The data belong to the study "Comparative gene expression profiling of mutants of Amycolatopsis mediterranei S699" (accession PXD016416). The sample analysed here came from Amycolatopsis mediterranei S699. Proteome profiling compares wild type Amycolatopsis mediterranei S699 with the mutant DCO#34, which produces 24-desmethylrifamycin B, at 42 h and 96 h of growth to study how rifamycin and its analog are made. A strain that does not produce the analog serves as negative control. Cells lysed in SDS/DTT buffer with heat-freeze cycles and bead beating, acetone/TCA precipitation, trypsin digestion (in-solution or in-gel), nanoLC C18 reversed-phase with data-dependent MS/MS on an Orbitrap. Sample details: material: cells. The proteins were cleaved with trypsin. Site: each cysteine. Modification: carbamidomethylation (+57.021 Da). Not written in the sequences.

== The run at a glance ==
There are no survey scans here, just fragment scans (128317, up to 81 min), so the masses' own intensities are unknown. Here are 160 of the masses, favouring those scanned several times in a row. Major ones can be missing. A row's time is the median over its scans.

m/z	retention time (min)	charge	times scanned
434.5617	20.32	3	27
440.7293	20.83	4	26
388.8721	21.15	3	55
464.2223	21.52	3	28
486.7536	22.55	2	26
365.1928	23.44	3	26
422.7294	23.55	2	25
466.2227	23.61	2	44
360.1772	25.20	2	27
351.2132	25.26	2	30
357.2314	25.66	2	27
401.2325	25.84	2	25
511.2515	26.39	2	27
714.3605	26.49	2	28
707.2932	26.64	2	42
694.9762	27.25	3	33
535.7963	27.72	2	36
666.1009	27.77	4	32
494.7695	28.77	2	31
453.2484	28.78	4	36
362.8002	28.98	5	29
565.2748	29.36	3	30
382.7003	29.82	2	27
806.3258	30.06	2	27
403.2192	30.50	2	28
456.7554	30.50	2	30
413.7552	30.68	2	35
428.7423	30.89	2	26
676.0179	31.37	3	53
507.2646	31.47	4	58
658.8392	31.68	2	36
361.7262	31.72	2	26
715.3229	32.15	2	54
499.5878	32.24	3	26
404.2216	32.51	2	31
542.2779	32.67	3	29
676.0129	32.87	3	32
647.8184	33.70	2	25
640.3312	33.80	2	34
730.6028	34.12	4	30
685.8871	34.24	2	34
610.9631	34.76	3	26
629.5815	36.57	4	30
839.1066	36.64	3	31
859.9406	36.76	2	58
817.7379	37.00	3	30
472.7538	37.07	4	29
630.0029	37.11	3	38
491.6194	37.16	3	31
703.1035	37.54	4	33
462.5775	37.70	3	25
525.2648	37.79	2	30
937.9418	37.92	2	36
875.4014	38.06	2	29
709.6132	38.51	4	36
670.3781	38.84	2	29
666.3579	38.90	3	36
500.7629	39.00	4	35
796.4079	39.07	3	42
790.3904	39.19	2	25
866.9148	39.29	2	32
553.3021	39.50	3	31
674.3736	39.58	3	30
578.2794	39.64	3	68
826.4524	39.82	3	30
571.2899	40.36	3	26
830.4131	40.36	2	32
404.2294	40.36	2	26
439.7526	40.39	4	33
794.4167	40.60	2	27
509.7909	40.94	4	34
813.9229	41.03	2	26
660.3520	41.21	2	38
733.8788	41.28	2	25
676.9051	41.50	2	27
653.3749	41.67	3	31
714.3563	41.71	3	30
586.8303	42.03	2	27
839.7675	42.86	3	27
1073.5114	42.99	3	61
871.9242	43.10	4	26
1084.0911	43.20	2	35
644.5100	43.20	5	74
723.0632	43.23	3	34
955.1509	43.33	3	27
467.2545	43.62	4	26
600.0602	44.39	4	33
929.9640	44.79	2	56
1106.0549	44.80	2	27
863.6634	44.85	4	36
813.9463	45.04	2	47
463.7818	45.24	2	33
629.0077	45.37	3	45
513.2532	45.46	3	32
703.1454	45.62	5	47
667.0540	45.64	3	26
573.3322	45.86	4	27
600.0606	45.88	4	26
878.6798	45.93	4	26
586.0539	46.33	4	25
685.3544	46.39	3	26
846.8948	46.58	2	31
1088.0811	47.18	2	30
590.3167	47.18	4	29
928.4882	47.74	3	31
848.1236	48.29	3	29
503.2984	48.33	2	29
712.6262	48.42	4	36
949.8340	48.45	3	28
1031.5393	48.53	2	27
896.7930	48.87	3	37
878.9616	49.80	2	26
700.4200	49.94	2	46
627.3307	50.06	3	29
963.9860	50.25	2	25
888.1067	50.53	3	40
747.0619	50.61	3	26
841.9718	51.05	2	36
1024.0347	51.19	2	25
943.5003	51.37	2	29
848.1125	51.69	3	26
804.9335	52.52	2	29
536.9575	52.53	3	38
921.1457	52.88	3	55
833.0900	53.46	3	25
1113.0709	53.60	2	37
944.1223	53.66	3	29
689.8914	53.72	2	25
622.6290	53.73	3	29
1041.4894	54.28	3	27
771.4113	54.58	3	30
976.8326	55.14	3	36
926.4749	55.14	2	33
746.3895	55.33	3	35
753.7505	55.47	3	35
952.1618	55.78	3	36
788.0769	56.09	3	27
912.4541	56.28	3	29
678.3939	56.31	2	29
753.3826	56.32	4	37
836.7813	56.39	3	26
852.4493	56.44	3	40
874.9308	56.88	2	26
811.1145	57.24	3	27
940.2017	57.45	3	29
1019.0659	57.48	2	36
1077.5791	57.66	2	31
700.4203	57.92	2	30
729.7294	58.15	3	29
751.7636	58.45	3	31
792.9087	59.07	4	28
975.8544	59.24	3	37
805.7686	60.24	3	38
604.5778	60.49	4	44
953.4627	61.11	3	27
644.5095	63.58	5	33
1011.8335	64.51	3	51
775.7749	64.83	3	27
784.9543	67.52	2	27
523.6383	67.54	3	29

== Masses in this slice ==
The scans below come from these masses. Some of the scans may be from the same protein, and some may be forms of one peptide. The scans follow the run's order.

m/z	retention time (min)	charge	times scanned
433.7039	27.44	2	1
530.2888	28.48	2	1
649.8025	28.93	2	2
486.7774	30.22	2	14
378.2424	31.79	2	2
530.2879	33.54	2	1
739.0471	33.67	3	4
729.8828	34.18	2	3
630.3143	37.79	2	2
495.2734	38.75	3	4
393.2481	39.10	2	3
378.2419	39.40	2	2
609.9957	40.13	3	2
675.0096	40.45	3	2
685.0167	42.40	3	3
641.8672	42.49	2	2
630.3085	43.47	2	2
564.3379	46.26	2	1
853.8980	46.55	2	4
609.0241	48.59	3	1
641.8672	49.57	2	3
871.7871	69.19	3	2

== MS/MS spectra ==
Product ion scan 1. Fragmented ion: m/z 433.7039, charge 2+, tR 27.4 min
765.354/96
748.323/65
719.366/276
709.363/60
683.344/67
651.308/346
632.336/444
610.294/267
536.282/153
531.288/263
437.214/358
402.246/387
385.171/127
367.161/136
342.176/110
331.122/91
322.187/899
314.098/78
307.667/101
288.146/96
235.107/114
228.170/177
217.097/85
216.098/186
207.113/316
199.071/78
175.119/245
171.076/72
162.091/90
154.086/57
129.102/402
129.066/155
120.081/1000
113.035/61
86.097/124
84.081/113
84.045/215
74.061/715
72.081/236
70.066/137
Peak annotations: 175.119: y(1), 322.187: y(2), 437.214: y(3), 536.282: y(4), 651.308: y(5), 765.354: y(6), 216.098: b(2), 331.122: b(3), 748.323: y(6)-NH3, 199.071: b(2)-NH3, 314.098: b(3)-NH3, 74.061: a(1), 72.081: imm V, 120.081: imm F
Sequence: TNDVDFR 99%
Probably co-isolated: FSTEGVAR (2+, m/z 433.72): 235.107: b(2), 402.246: y(4), 531.288: y(5), 632.336: y(6), 719.366: y(7)

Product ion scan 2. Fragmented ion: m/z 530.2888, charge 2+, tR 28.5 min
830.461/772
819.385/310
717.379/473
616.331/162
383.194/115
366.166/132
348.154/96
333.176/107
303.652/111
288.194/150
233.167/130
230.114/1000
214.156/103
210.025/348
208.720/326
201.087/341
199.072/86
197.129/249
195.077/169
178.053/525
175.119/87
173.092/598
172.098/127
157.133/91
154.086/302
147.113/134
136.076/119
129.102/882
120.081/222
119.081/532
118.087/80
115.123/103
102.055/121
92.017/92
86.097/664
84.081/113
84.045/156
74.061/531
Peak annotations: 147.113: y(1), 333.176: y(3), 616.331: y(6), 717.379: y(7), 830.461: y(8), 230.114: b(2), 129.102: y(1)-H2O, 74.061: a(1), 383.194: PVAD internal, 84.045: imm Q-NH3, 84.081: imm K-NH3, 86.097: imm L/I
Sequence: TQLTSPVADK 99%

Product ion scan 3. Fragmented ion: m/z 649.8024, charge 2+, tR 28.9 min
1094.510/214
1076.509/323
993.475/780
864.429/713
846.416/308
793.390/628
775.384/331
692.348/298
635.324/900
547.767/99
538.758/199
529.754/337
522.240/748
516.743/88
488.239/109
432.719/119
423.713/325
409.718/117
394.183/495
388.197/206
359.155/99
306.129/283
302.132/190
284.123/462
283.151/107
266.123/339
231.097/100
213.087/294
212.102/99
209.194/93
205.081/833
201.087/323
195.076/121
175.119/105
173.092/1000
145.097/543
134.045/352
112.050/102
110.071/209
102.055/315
Peak annotations: 134.045: y(1), 205.081: y(2), 306.129: y(3), 266.123: b(3), 394.183: b(4), 522.240: b(5), 635.324: b(6), 692.348: b(7), 793.390: b(8), 864.429: b(9), 432.719: b(9)^2, 993.475: b(10), 1094.510: b(11), 547.767: b(11)^2, 775.384: b(8)-H2O, 388.197: b(8)-H2O^2, 846.416: b(9)-H2O, 423.713: b(9)-H2O^2, 488.239: b(10)-H2O^2, 1076.509: b(11)-H2O, 538.758: b(11)-H2O^2, 145.097: TA-CO internal, 173.092: TA internal, 201.087: AE internal, 213.087: ET-H2O internal, 231.097: ET internal, 284.123: TAE-H2O internal, 302.132: TAE internal, 359.155: GTAE internal, 102.055: imm E, 110.071: imm H
Sequence: GAHQQIGTAETAD 99%

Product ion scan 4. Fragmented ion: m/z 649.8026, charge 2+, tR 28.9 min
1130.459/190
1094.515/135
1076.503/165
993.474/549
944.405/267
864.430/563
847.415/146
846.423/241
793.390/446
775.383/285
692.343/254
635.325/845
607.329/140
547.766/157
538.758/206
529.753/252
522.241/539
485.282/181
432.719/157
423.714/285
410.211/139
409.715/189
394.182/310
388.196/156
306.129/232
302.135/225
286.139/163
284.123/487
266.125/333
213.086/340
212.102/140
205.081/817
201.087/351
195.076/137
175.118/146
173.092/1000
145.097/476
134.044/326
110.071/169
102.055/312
Same precursor as scan 3 and at about the same time. The peaks in common include scan 3's b(9), b(9)^2, b(10), b(11), b(11)^2, y(1), y(2) and y(3).
Peak annotations: 134.044: y(1), 205.081: y(2), 306.129: y(3), 266.125: b(3), 394.182: b(4), 522.241: b(5), 635.325: b(6), 692.343: b(7), 793.390: b(8), 864.430: b(9), 432.719: b(9)^2, 993.474: b(10), 1094.515: b(11), 547.766: b(11)^2, 775.383: b(8)-H2O, 388.196: b(8)-H2O^2, 846.423: b(9)-H2O, 423.714: b(9)-H2O^2, 1076.503: b(11)-H2O, 538.758: b(11)-H2O^2, 607.329: a(6), 145.097: TA-CO internal, 173.092: TA internal, 201.087: AE internal, 284.123: TAE-H2O internal, 302.135: TAE internal, 102.055: imm E, 110.071: imm H
Sequence: GAHQQIGTAETAD 99%

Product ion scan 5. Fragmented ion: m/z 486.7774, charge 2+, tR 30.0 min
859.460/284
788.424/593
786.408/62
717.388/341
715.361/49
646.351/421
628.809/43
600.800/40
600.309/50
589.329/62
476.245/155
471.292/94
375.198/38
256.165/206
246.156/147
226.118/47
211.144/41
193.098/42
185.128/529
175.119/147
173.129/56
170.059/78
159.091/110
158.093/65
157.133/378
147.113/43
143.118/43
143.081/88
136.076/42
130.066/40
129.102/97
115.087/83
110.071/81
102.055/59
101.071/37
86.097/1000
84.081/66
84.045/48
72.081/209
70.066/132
Peak annotations: 175.119: y(1), 246.156: y(2), 375.198: y(3), 476.245: y(4), 589.329: y(5), 646.351: y(6), 717.388: y(7), 788.424: y(8), 859.460: y(9), 185.128: b(2), 256.165: b(3), 158.093: y(1)-NH3, 157.133: a(2), 115.087: AA-CO internal, 143.081: AA internal, 84.045: imm E-H2O, 86.097: imm L/I, 102.055: imm E
Sequence: IAAAGLTEAR 99%

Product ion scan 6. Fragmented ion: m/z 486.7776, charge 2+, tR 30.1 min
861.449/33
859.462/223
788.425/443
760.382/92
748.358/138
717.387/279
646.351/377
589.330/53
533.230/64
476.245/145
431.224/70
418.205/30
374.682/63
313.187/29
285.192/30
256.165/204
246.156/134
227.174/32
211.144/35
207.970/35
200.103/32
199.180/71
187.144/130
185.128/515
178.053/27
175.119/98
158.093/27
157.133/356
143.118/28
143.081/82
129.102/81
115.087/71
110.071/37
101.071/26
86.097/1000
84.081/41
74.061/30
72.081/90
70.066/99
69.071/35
Same precursor as scan 5 and at about the same time. The peaks in common include that scan's y(1), y(2), y(4), y(5), y(6), y(7), y(8) and y(9).
Peak annotations: 175.119: y(1), 246.156: y(2), 476.245: y(4), 589.330: y(5), 646.351: y(6), 717.387: y(7), 788.425: y(8), 859.462: y(9), 185.128: b(2), 256.165: b(3), 158.093: y(1)-NH3, 157.133: a(2), 115.087: AA-CO internal, 143.081: AA internal, 200.103: AAG internal, 313.187: AAGL internal, 74.061: imm T, 86.097: imm L/I
Sequence: IAAAGLTEAR 99%

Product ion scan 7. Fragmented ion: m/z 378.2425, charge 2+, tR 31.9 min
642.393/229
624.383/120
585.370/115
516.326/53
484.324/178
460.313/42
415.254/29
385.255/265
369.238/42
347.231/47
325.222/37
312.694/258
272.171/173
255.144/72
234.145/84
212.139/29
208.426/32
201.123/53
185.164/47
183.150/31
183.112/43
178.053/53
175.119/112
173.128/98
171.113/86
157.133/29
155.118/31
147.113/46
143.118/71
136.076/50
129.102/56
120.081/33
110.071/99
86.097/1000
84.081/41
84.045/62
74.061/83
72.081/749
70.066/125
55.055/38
Peak annotations: 175.119: y(1), 272.171: y(2), 385.255: y(3), 484.324: y(4), 585.370: y(5), 642.393: y(6), 171.113: b(2), 255.144: y(2)-NH3, 624.383: y(6)-H2O, 312.694: y(6)-H2O^2, 143.118: a(2), 369.238: prec-H2O^2, 173.128: TV-CO internal, 183.112: TV-H2O internal, 201.123: TV internal, 70.066: imm P, 72.081: imm V, 74.061: imm T, 86.097: imm L/I
Sequence: LGTVIPR 99%

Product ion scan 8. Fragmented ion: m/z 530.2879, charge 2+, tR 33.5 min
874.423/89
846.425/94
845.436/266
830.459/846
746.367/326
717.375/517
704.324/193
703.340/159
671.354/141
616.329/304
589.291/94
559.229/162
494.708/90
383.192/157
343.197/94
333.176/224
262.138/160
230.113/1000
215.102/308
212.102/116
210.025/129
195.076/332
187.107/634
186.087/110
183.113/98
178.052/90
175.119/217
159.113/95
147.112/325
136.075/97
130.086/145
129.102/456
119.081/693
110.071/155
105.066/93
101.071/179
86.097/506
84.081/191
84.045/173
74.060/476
Same precursor as scan 2, but 5 min later. Shared peaks include scan 2's b(2), y(1), y(3), y(6), y(7) and y(8).
Peak annotations: 147.112: y(1), 262.138: y(2), 333.176: y(3), 616.329: y(6), 717.375: y(7), 830.459: y(8), 230.113: b(2), 343.197: b(3), 129.102: y(1)-H2O, 130.086: y(1)-NH3, 212.102: b(2)-H2O, 74.060: a(1), 383.192: PVAD internal, 84.045: imm Q-NH3, 84.081: imm K-NH3, 86.097: imm L/I, 101.071: imm Q
Sequence: TQLTSPVADK 99%

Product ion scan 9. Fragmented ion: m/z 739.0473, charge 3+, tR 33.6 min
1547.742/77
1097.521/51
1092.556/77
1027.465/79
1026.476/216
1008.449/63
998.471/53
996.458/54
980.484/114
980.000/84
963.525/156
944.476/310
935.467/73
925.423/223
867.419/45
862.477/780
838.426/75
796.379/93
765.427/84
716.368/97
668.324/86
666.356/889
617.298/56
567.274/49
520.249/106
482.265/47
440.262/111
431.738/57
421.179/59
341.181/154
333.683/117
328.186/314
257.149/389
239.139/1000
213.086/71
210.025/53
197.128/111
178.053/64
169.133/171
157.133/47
Peak annotations: 440.262: y(4), 666.356: y(6), 333.683: y(6)^2, 862.477: y(8), 431.738: y(8)^2, 963.525: y(9), 482.265: y(9)^2, 1092.556: y(10), 838.426: y(15)^2, 944.476: y(17)^2, 980.000: y(18)^2, 257.149: b(2), 328.186: b(3), 935.467: y(17)-H2O^2, 239.139: b(2)-H2O, 668.324: b(12)-H2O^2, 169.133: PV-CO internal, 197.128: PV internal, 213.086: PD internal, 341.181: PDK internal, 421.179: PEGH internal, 520.249: PEGHV internal, 567.274: PDKPE internal
Sequence: (+42.01)-TIAPDKPETQETPVPEGHVK 99%

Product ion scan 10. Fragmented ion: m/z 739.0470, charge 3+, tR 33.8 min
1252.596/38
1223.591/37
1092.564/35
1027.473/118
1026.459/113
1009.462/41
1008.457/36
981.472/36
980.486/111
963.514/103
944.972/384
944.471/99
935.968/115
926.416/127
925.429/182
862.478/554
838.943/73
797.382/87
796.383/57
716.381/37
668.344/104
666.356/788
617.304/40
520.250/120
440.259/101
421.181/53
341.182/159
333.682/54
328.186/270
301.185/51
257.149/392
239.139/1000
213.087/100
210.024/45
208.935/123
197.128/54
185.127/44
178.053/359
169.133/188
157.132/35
Same precursor as scan 9 and at about the same time. The peaks in common include scan 9's b(3), y(4), y(6), y(6)^2, y(8), y(9), y(10) and y(17)^2.
Peak annotations: 440.259: y(4), 666.356: y(6), 333.682: y(6)^2, 862.478: y(8), 963.514: y(9), 1092.564: y(10), 944.471: y(17)^2, 257.149: b(2), 328.186: b(3), 1252.596: b(11), 935.968: y(17)-NH3^2, 239.139: b(2)-H2O, 157.132: IA-CO internal, 169.133: PV-CO internal, 185.127: IA internal, 197.128: PV internal, 213.087: PD internal, 341.182: PDK internal, 421.181: PEGH internal, 520.250: PEGHV internal, 617.304: PVPEGH internal
Sequence: (+42.01)-TIAPDKPETQETPVPEGHVK 90%

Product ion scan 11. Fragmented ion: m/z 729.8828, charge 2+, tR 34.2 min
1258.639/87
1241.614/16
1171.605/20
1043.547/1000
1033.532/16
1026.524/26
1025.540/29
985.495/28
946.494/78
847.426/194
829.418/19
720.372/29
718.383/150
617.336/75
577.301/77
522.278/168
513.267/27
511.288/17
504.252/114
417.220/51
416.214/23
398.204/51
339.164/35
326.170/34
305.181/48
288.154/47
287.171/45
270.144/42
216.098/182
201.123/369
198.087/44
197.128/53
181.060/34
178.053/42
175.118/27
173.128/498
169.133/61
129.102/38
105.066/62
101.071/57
Peak annotations: 175.118: y(1), 417.220: y(4), 504.252: y(5), 617.336: y(6), 718.383: y(7), 847.426: y(8), 946.494: y(9), 1043.547: y(10), 522.278: y(10)^2, 1171.605: y(11), 1258.639: y(12), 201.123: b(2), 288.154: b(3), 416.214: b(4), 513.267: b(5), 829.418: y(8)-H2O, 1025.540: y(10)-H2O, 1026.524: y(10)-NH3, 577.301: y(11)-H2O^2, 1241.614: y(12)-NH3, 270.144: b(3)-H2O, 398.204: b(4)-H2O, 173.128: a(2), 169.133: PV-CO internal, 197.128: PV internal, 198.087: SQ-H2O internal, 216.098: SQ internal, 326.170: PVE internal, 101.071: imm Q
Sequence: SISQPVETLSGGQR 99%

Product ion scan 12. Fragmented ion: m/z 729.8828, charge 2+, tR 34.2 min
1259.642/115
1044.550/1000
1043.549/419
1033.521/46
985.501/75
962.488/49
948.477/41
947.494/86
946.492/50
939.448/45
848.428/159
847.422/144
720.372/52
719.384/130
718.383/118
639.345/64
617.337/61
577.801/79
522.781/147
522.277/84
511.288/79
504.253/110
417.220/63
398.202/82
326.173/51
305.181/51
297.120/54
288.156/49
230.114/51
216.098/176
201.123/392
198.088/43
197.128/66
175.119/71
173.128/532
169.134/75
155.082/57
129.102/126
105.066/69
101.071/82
Same precursor as scan 11 and at about the same time. Shared peaks include scan 11's y(4), y(5), y(6), y(7), y(8), y(9), y(10) and y(10)^2.
Peak annotations: 175.119: y(1), 417.220: y(4), 504.253: y(5), 617.337: y(6), 718.383: y(7), 847.422: y(8), 946.492: y(9), 1043.549: y(10), 522.277: y(10)^2, 201.123: b(2), 288.156: b(3), 398.202: b(4)-H2O, 173.128: a(2), 169.134: PV-CO internal, 197.128: PV internal, 198.088: SQ-H2O internal, 216.098: SQ internal, 326.173: PVE internal, 101.071: imm Q
Sequence: SISQPVETLSGGQR 99%

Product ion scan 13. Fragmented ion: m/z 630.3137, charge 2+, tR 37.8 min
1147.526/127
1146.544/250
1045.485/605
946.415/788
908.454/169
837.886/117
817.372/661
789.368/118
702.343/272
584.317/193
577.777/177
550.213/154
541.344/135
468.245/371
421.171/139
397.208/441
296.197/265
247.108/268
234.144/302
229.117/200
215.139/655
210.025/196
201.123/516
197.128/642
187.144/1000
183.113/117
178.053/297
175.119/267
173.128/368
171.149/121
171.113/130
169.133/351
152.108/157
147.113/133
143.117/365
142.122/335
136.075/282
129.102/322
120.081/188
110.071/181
Peak annotations: 147.113: y(1), 234.144: y(2), 397.208: y(3), 468.245: y(4), 702.343: y(6), 817.372: y(7), 946.415: y(8), 1045.485: y(9), 215.139: b(2), 129.102: y(1)-H2O, 197.128: b(2)-H2O, 296.197: b(3)-H2O, 187.144: a(2), 173.128: TV-CO internal, 183.113: TV-H2O internal, 201.123: TV internal, 229.117: VE internal, 421.171: DAYA internal, 136.075: imm Y
Sequence: LTVEDAYAYSK 99%

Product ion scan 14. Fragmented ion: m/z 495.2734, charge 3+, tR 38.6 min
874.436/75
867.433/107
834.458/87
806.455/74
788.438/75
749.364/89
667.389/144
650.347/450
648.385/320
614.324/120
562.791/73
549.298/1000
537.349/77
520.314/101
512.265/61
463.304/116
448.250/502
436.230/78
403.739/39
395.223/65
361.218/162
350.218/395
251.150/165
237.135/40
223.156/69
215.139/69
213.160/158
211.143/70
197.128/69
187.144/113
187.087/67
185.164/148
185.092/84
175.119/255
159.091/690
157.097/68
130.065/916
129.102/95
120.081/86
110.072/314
Peak annotations: 175.119: y(1), 361.218: y(3), 448.250: y(4), 549.298: y(5), 650.347: y(6), 213.160: b(2), 350.218: b(3), 463.304: b(4), 648.385: b(6), 834.458: b(7), 185.164: a(2), 223.156: HL-CO internal, 237.135: VH internal, 251.150: HL internal, 436.230: HLGQ internal, 110.072: imm H, 159.091: imm W
Sequence: IVHLGQWTTSSVR 99%

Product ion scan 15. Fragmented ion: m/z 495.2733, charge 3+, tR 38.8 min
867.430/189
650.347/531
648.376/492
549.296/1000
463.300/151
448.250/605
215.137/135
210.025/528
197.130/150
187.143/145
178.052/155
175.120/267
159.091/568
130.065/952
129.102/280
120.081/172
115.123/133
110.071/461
The same precursor as scan 14 and at about the same time. Shared peaks include that scan's b(4), b(6), y(1), y(4), y(5) and y(6).
Peak annotations: 175.120: y(1), 448.250: y(4), 549.296: y(5), 650.347: y(6), 463.300: b(4), 648.376: b(6), 110.071: imm H, 159.091: imm W
Sequence: IVHLGQWTTSSVR 99%

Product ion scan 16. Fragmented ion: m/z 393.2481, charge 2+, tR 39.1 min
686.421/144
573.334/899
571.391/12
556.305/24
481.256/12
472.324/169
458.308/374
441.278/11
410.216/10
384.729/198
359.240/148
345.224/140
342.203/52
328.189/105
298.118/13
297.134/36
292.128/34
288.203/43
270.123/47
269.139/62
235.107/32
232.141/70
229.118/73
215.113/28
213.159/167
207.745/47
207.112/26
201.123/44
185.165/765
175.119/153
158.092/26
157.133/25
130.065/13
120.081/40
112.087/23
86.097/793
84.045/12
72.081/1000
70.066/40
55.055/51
Peak annotations: 175.119: y(1), 232.141: y(2), 345.224: y(3), 458.308: y(4), 573.334: y(5), 686.421: y(6), 213.159: b(2), 328.189: b(3), 441.278: b(4), 158.092: y(1)-NH3, 215.113: y(2)-NH3, 556.305: y(5)-NH3, 185.165: a(2), 384.729: prec-NH3^2, 201.123: LD-CO internal, 229.118: LD internal, 342.203: LDL internal, 72.081: imm V, 86.097: imm L/I, 112.087: imm R-NH3
Sequence: VLDLIGR 95%

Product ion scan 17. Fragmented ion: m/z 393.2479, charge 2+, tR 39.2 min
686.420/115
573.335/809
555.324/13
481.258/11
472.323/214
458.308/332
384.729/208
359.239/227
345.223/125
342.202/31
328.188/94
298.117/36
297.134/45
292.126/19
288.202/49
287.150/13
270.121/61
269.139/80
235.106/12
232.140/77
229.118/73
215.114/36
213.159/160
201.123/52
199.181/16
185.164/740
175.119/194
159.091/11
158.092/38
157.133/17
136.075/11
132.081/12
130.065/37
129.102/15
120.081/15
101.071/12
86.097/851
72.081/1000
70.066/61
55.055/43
The same precursor as scan 16 and at about the same time. Recurring here: scan 16's b(2), b(3), y(1), y(2), y(3), y(4), y(5) and y(6).
Peak annotations: 175.119: y(1), 232.140: y(2), 345.223: y(3), 458.308: y(4), 573.335: y(5), 686.420: y(6), 213.159: b(2), 328.188: b(3), 158.092: y(1)-NH3, 215.114: y(2)-NH3, 555.324: y(5)-H2O, 185.164: a(2), 201.123: LD-CO internal, 229.118: LD internal, 342.202: LDL internal, 72.081: imm V, 86.097: imm L/I
Sequence: VLDLIGR 95%

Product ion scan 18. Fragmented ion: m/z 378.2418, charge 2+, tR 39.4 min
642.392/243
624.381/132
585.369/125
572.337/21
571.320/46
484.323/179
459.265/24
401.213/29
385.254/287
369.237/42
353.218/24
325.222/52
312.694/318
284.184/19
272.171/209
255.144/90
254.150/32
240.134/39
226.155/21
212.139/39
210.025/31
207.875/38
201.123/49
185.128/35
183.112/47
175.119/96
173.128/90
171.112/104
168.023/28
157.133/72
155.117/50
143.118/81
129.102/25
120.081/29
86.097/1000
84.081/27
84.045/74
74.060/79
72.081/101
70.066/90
Same precursor as scan 7, but 8 min later. Shared peaks include scan 7's b(2), y(1), y(2), y(3), y(4), y(5) and y(6).
Peak annotations: 175.119: y(1), 272.171: y(2), 385.254: y(3), 484.323: y(4), 585.369: y(5), 642.392: y(6), 171.112: b(2), 255.144: y(2)-NH3, 284.184: y(5)-H2O^2, 624.381: y(6)-H2O, 312.694: y(6)-H2O^2, 254.150: b(3)-H2O, 353.218: b(4)-H2O, 143.118: a(2), 369.237: prec-H2O^2, 173.128: TV-CO internal, 183.112: TV-H2O internal, 201.123: TV internal, 70.066: imm P, 72.081: imm V, 74.060: imm T, 86.097: imm L/I
Sequence: LGTVIPR 99%

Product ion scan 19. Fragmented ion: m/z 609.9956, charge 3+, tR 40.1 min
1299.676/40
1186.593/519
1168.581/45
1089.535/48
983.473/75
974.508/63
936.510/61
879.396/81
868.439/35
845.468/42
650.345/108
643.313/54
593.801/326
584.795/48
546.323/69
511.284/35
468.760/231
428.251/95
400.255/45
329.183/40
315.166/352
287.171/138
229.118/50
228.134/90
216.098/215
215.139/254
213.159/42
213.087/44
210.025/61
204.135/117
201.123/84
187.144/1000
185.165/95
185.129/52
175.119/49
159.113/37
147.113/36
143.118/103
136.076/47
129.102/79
Peak annotations: 147.113: y(1), 204.135: y(2), 546.323: y(5), 845.468: y(8), 974.508: y(9), 1089.535: y(10), 1186.593: y(11), 593.801: y(11)^2, 1299.676: y(12), 650.345: y(12)^2, 215.139: b(2), 129.102: y(1)-H2O, 1168.581: y(11)-H2O, 584.795: y(11)-H2O^2, 511.284: b(6)-H2O, 187.144: a(2), 185.165: VI-CO internal, 201.123: LS internal, 213.087: PD internal, 213.159: VI internal, 216.098: SGA internal, 228.134: GAV internal, 315.166: SGAV internal, 329.183: LSGA internal, 428.251: GEIK internal
Sequence: TLSGAVIPDEGEIKVDGK 99%

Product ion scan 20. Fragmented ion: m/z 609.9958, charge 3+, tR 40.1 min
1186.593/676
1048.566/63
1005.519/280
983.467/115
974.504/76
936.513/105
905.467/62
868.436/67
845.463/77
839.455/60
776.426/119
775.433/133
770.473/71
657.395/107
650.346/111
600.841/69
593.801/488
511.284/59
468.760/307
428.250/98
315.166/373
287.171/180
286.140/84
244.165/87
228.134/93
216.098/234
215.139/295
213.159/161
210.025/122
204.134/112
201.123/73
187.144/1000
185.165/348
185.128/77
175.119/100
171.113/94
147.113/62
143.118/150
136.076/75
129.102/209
The same precursor as scan 19 and at about the same time. Recurring here: that scan's b(2), y(1), y(2), y(11), y(11)^2 and y(12)^2.
Peak annotations: 147.113: y(1), 204.134: y(2), 1186.593: y(11), 593.801: y(11)^2, 650.346: y(12)^2, 215.139: b(2), 129.102: y(1)-H2O, 511.284: b(6)-H2O, 187.144: a(2), 185.165: VI-CO internal, 201.123: LS internal, 213.159: VI internal, 216.098: SGA internal, 228.134: GAV internal, 315.166: SGAV internal, 428.250: GEIK internal
Sequence: TLSGAVIPDEGEIKVDGK 90%
Probably co-isolated: VADYLATGALPK (2+, m/z 609.84): 171.113: b(2), 244.165: y(2), 286.140: b(3), 657.395: y(7), 770.473: y(8), 1048.566: y(10)

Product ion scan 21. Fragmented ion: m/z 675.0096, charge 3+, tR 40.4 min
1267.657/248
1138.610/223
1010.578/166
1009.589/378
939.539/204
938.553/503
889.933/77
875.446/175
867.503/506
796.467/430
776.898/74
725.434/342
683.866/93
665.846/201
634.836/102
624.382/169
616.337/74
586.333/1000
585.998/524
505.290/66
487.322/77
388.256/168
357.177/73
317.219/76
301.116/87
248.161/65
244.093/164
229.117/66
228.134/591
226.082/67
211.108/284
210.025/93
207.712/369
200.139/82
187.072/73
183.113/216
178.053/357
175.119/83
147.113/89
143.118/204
Peak annotations: 147.113: y(1), 317.219: y(3), 388.256: y(4), 487.322: y(5), 624.382: y(6), 725.434: y(7), 796.467: y(8), 867.503: y(9), 938.553: y(10), 1009.589: y(11), 505.290: y(11)^2, 1138.610: y(12), 1267.657: y(13), 683.866: y(14)^2, 776.898: y(16)^2, 228.134: b(2), 357.177: b(3), 889.933: y(18)-NH3^2, 211.108: b(2)-NH3, 200.139: a(2), 187.072: GE internal, 226.082: NE-H2O internal, 229.117: EV internal, 244.093: NE internal, 301.116: ENG internal
Sequence: LNENGEVEEAAAATHVAGLK 99%

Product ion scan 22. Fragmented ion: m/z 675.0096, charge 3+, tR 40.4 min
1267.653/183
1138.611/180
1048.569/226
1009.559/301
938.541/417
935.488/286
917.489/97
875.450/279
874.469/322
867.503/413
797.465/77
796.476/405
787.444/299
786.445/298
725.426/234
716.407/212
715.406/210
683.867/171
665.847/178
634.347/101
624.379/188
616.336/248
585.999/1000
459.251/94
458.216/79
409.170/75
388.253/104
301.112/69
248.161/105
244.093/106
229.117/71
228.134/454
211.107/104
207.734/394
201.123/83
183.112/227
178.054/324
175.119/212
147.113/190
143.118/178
The same precursor as scan 21 and at about the same time. Shared peaks include that scan's y(6), y(7), y(8), y(9), y(10), y(12), y(13) and y(14)^2.
Peak annotations: 147.113: y(1), 388.253: y(4), 624.379: y(6), 725.426: y(7), 796.476: y(8), 867.503: y(9), 938.541: y(10), 1009.559: y(11), 1138.611: y(12), 1267.653: y(13), 683.867: y(14)^2, 228.134: b(2), 211.107: b(2)-NH3, 301.112: ENG internal
Sequence: LNENGEVEEAAAATHVAGLK 99%

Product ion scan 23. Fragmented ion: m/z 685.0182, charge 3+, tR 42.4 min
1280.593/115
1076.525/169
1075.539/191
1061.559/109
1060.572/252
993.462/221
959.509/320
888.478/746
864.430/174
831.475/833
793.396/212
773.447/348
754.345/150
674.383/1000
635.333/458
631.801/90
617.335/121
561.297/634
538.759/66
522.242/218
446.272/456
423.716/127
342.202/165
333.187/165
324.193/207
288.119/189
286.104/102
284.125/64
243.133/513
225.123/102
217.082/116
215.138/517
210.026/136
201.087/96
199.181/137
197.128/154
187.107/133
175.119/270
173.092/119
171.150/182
Relative to scan 4, the neutral mass is about 754.44 Da heavier. Shared peaks include that scan's b(5), b(6), b(8), b(9) and b(10). Moved by the same mass: that scan's y(1) to 888.478 (y(8) here), y(2) to 959.509 (y(9) here), y(3) to 1060.572 (y(10) here).
Peak annotations: 175.119: y(1), 333.187: y(3), 446.272: y(4), 561.297: y(5), 674.383: y(6), 773.447: y(7), 888.478: y(8), 959.509: y(9), 1060.572: y(10), 522.242: b(5), 635.333: b(6), 793.396: b(8), 864.430: b(9), 993.462: b(10), 1280.593: b(13), 423.716: b(9)-H2O^2, 1076.525: b(11)-H2O, 538.759: b(11)-H2O^2, 631.801: b(13)-H2O^2, 173.092: TA internal, 201.087: AE internal, 288.119: TAD internal, 342.202: LDL internal
Sequence: GAHQQIGTAETADVLDLASR 99%

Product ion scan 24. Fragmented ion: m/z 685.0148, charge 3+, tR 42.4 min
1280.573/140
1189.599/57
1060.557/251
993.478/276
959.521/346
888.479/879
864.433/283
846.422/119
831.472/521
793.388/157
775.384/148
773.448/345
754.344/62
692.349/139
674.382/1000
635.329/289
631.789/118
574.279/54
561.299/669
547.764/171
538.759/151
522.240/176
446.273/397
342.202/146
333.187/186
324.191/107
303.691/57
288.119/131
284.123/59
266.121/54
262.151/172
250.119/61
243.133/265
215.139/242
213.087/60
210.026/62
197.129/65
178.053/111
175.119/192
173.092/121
The same precursor as scan 23 and at about the same time. Shared peaks include scan 23's y(3), y(4), y(5), y(6), y(7), y(8), y(9) and y(10).
Peak annotations: 175.119: y(1), 262.151: y(2), 333.187: y(3), 446.273: y(4), 561.299: y(5), 674.382: y(6), 773.448: y(7), 888.479: y(8), 959.521: y(9), 1060.557: y(10), 1189.599: y(11), 266.121: b(3), 522.240: b(5), 635.329: b(6), 692.349: b(7), 793.388: b(8), 864.433: b(9), 993.478: b(10), 547.764: b(11)^2, 1280.573: b(13), 775.384: b(8)-H2O, 846.422: b(9)-H2O, 538.759: b(11)-H2O^2, 574.279: b(12)-H2O^2, 631.789: b(13)-H2O^2, 173.092: TA internal, 288.119: TAD internal, 342.202: LDL internal
Sequence: GAHQQIGTAETADVLDLASR 99%

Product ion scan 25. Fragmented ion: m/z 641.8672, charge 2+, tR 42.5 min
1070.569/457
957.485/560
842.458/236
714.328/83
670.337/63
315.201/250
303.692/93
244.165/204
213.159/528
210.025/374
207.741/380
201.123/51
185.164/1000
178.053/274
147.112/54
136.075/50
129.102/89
Peak annotations: 147.112: y(1), 244.165: y(2), 315.201: y(3), 842.458: y(8), 957.485: y(9), 1070.569: y(10), 213.159: b(2), 129.102: y(1)-H2O, 185.164: a(2)
Sequence: LVIDGEEVIAPK 99%

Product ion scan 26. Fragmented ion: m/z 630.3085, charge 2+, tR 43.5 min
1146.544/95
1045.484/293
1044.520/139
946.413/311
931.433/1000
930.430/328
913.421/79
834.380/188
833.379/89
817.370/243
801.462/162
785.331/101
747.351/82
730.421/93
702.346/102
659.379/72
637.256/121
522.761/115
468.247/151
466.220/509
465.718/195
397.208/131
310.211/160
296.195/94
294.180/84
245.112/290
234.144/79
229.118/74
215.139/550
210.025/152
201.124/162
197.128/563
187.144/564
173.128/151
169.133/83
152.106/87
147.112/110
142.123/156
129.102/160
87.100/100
The same precursor as scan 13, but 6 min later. Recurring here: scan 13's y(1), y(2), y(3), y(4), y(6), y(7), y(8) and y(9).
Peak annotations: 147.112: y(1), 234.144: y(2), 397.208: y(3), 468.247: y(4), 702.346: y(6), 817.370: y(7), 946.413: y(8), 1045.484: y(9), 215.139: b(2), 129.102: y(1)-H2O, 197.128: b(2)-H2O, 296.195: b(3)-H2O, 187.144: a(2)
Sequence: LTVEDAYAYSK 90%

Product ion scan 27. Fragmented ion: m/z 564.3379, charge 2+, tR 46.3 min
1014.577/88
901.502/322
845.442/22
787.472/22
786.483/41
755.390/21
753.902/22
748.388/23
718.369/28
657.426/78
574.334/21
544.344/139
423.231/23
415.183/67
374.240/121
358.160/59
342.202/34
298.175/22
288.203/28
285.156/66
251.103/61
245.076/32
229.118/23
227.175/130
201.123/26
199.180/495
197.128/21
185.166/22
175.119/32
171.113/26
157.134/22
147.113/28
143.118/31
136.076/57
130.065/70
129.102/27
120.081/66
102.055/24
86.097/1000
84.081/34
Peak annotations: 147.113: y(1), 374.240: y(3), 544.344: y(5), 657.426: y(6), 786.483: y(7), 901.502: y(8), 1014.577: y(9), 227.175: b(2), 342.202: b(3), 129.102: y(1)-H2O, 199.180: a(2), 143.118: LG-CO internal, 171.113: LG internal, 201.123: LD-CO internal, 229.118: LD internal, 245.076: DE internal, 285.156: GIN internal, 358.160: LDE internal, 415.183: DELG internal, 84.081: imm K-NH3, 86.097: imm L/I, 102.055: imm E
Sequence: ILDELGINIK 99%

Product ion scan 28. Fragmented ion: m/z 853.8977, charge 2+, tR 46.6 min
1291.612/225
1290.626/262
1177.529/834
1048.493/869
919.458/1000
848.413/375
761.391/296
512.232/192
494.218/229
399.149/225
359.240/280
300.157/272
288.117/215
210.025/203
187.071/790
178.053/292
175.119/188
Peak annotations: 175.119: y(1), 359.240: y(3), 761.391: y(6), 848.413: y(7), 919.458: y(8), 1048.493: y(9), 1177.529: y(10), 1290.626: y(11), 288.117: b(3), 399.149: b(4)-H2O, 512.232: b(5)-H2O, 187.071: GE internal
Sequence: ETGELEEASWTDALR 99%

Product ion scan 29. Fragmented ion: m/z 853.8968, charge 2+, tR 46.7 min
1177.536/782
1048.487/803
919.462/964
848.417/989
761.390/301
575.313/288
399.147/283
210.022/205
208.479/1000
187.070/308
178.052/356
The same precursor as scan 28 and at about the same time. The peaks in common include scan 28's y(6), y(7), y(8), y(9) and y(10).
Peak annotations: 575.313: y(5), 761.390: y(6), 848.417: y(7), 919.462: y(8), 1048.487: y(9), 1177.536: y(10), 399.147: b(4)-H2O, 187.070: GE internal
Sequence: ETGELEEASWTDALR 90%

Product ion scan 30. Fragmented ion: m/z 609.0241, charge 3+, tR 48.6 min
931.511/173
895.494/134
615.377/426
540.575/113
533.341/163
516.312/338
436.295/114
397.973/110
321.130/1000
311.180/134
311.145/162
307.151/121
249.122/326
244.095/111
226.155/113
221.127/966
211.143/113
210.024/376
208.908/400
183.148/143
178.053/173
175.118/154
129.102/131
Peak annotations: 175.118: y(1), 516.312: y(4), 615.377: y(5), 931.511: y(8), 249.122: b(2), 221.127: a(2), 533.341: PKPLP internal
Sequence: TFPKPLPISTQVLLDR 90%

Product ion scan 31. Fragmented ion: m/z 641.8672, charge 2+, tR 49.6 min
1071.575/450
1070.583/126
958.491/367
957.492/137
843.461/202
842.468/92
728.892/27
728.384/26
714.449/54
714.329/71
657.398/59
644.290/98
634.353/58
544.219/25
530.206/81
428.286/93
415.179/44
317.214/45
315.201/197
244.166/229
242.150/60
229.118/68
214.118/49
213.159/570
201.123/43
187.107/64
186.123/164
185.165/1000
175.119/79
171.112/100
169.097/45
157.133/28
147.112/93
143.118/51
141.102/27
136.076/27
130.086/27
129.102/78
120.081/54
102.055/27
Same precursor as scan 25, but 7 min later. Recurring here: that scan's b(2), y(1), y(2), y(3), y(8), y(9) and y(10).
Peak annotations: 147.112: y(1), 244.166: y(2), 315.201: y(3), 428.286: y(4), 842.468: y(8), 957.492: y(9), 1070.583: y(10), 213.159: b(2), 129.102: y(1)-H2O, 130.086: y(1)-NH3, 185.165: a(2), 141.102: AP-CO internal, 169.097: AP internal, 201.123: ID-CO internal, 229.118: ID internal, 415.179: IDGE internal, 102.055: imm E
Sequence: LVIDGEEVIAPK 99%

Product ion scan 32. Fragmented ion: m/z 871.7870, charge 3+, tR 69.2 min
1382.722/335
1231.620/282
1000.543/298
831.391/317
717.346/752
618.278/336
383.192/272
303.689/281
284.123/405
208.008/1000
Peak annotations: 618.278: y(7), 717.346: y(8), 1000.543: y(11), 1382.722: y(15), 1231.620: b(12), 284.123: PGE internal, 383.192: PGEV internal
Sequence: VTAIDGADFDLLPGEVLAVVGDNGAGK 60%

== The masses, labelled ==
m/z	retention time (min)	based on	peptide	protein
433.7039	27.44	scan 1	TNDVDFR	NADH-quinone oxidoreductase (A0A9R0NR27)
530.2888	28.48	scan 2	TQLTSPVADK	NADH-quinone oxidoreductase (A0A9R0NR27)
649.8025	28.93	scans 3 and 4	GAHQQIGTAETAD	NADH-quinone oxidoreductase (A0A9R0NR27)
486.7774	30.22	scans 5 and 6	IAAAGLTEAR	NADH-quinone oxidoreductase (A0A9R0NR27)
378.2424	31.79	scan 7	LGTVIPR	NADH-quinone oxidoreductase (A0A9R0NR27)
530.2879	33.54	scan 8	TQLTSPVADK	NADH-quinone oxidoreductase (A0A9R0NR27)
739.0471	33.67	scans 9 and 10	(+42.01)-TIAPDKPETQETPVPEGHVK	NADH-quinone oxidoreductase (A0A9R0NR27)
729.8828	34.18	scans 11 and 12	SISQPVETLSGGQR	Sugar ABC transporter ATPase (A0A9R0P7V1)
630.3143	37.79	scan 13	LTVEDAYAYSK	NADH-quinone oxidoreductase (A0A9R0NR27)
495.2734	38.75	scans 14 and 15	IVHLGQWTTSSVR	NADH-quinone oxidoreductase (A0A9R0NR27)
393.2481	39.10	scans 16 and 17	VLDLIGR	Sugar ABC transporter ATPase (A0A9R0P7V1)
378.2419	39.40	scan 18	LGTVIPR	NADH-quinone oxidoreductase (A0A9R0NR27)
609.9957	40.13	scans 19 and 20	TLSGAVIPDEGEIKVDGK	Sugar ABC transporter ATPase (A0A9R0P7V1)
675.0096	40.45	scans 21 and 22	LNENGEVEEAAAATHVAGLK	Sugar ABC transporter ATPase (A0A9R0P7V1)
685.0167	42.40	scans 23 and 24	GAHQQIGTAETADVLDLASR	NADH-quinone oxidoreductase (A0A9R0NR27)
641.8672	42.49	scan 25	LVIDGEEVIAPK	NADH-quinone oxidoreductase (A0A9R0NR27)
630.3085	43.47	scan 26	LTVEDAYAYSK	NADH-quinone oxidoreductase (A0A9R0NR27)
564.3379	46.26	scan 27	ILDELGINIK	Sugar ABC transporter ATPase (A0A9R0P7V1)
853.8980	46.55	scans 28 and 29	ETGELEEASWTDALR	NADH-quinone oxidoreductase (A0A9R0NR27)
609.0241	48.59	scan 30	TFPKPLPISTQVLLDR	NADH-quinone oxidoreductase (A0A9R0NR27)
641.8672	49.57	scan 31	LVIDGEEVIAPK	NADH-quinone oxidoreductase (A0A9R0NR27)
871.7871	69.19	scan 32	VTAIDGADFDLLPGEVLAVVGDNGAGK (uncertain)	Sugar ABC transporter ATPase (A0A9R0P7V1), if the peptide is right

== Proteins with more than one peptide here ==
- Scans 1, 2, 3, 4, 5, 6, 7, 8, 9, 10, 13, 14, 15, 18, 23, 24, 25, 26, 28, 29, 30 and 31: 12 peptides of NADH-quinone oxidoreductase (RAM_02695, A0A9R0NR27). These scans cover residues 2-33, 44-50, 96-105, 153-168, 196-215, 320-344, 357-367, 375-381 and 446-458 of its 823 residues.
- Scans 11, 12, 16, 17, 19, 20, 21, 22 and 27: 5 peptides of Sugar ABC transporter ATPase (RAM_46860, A0A9R0P7V1). These scans cover residues 50-67, 131-154, 187-193 and 250-269 of its 269 residues. Scan 32 may belong here too.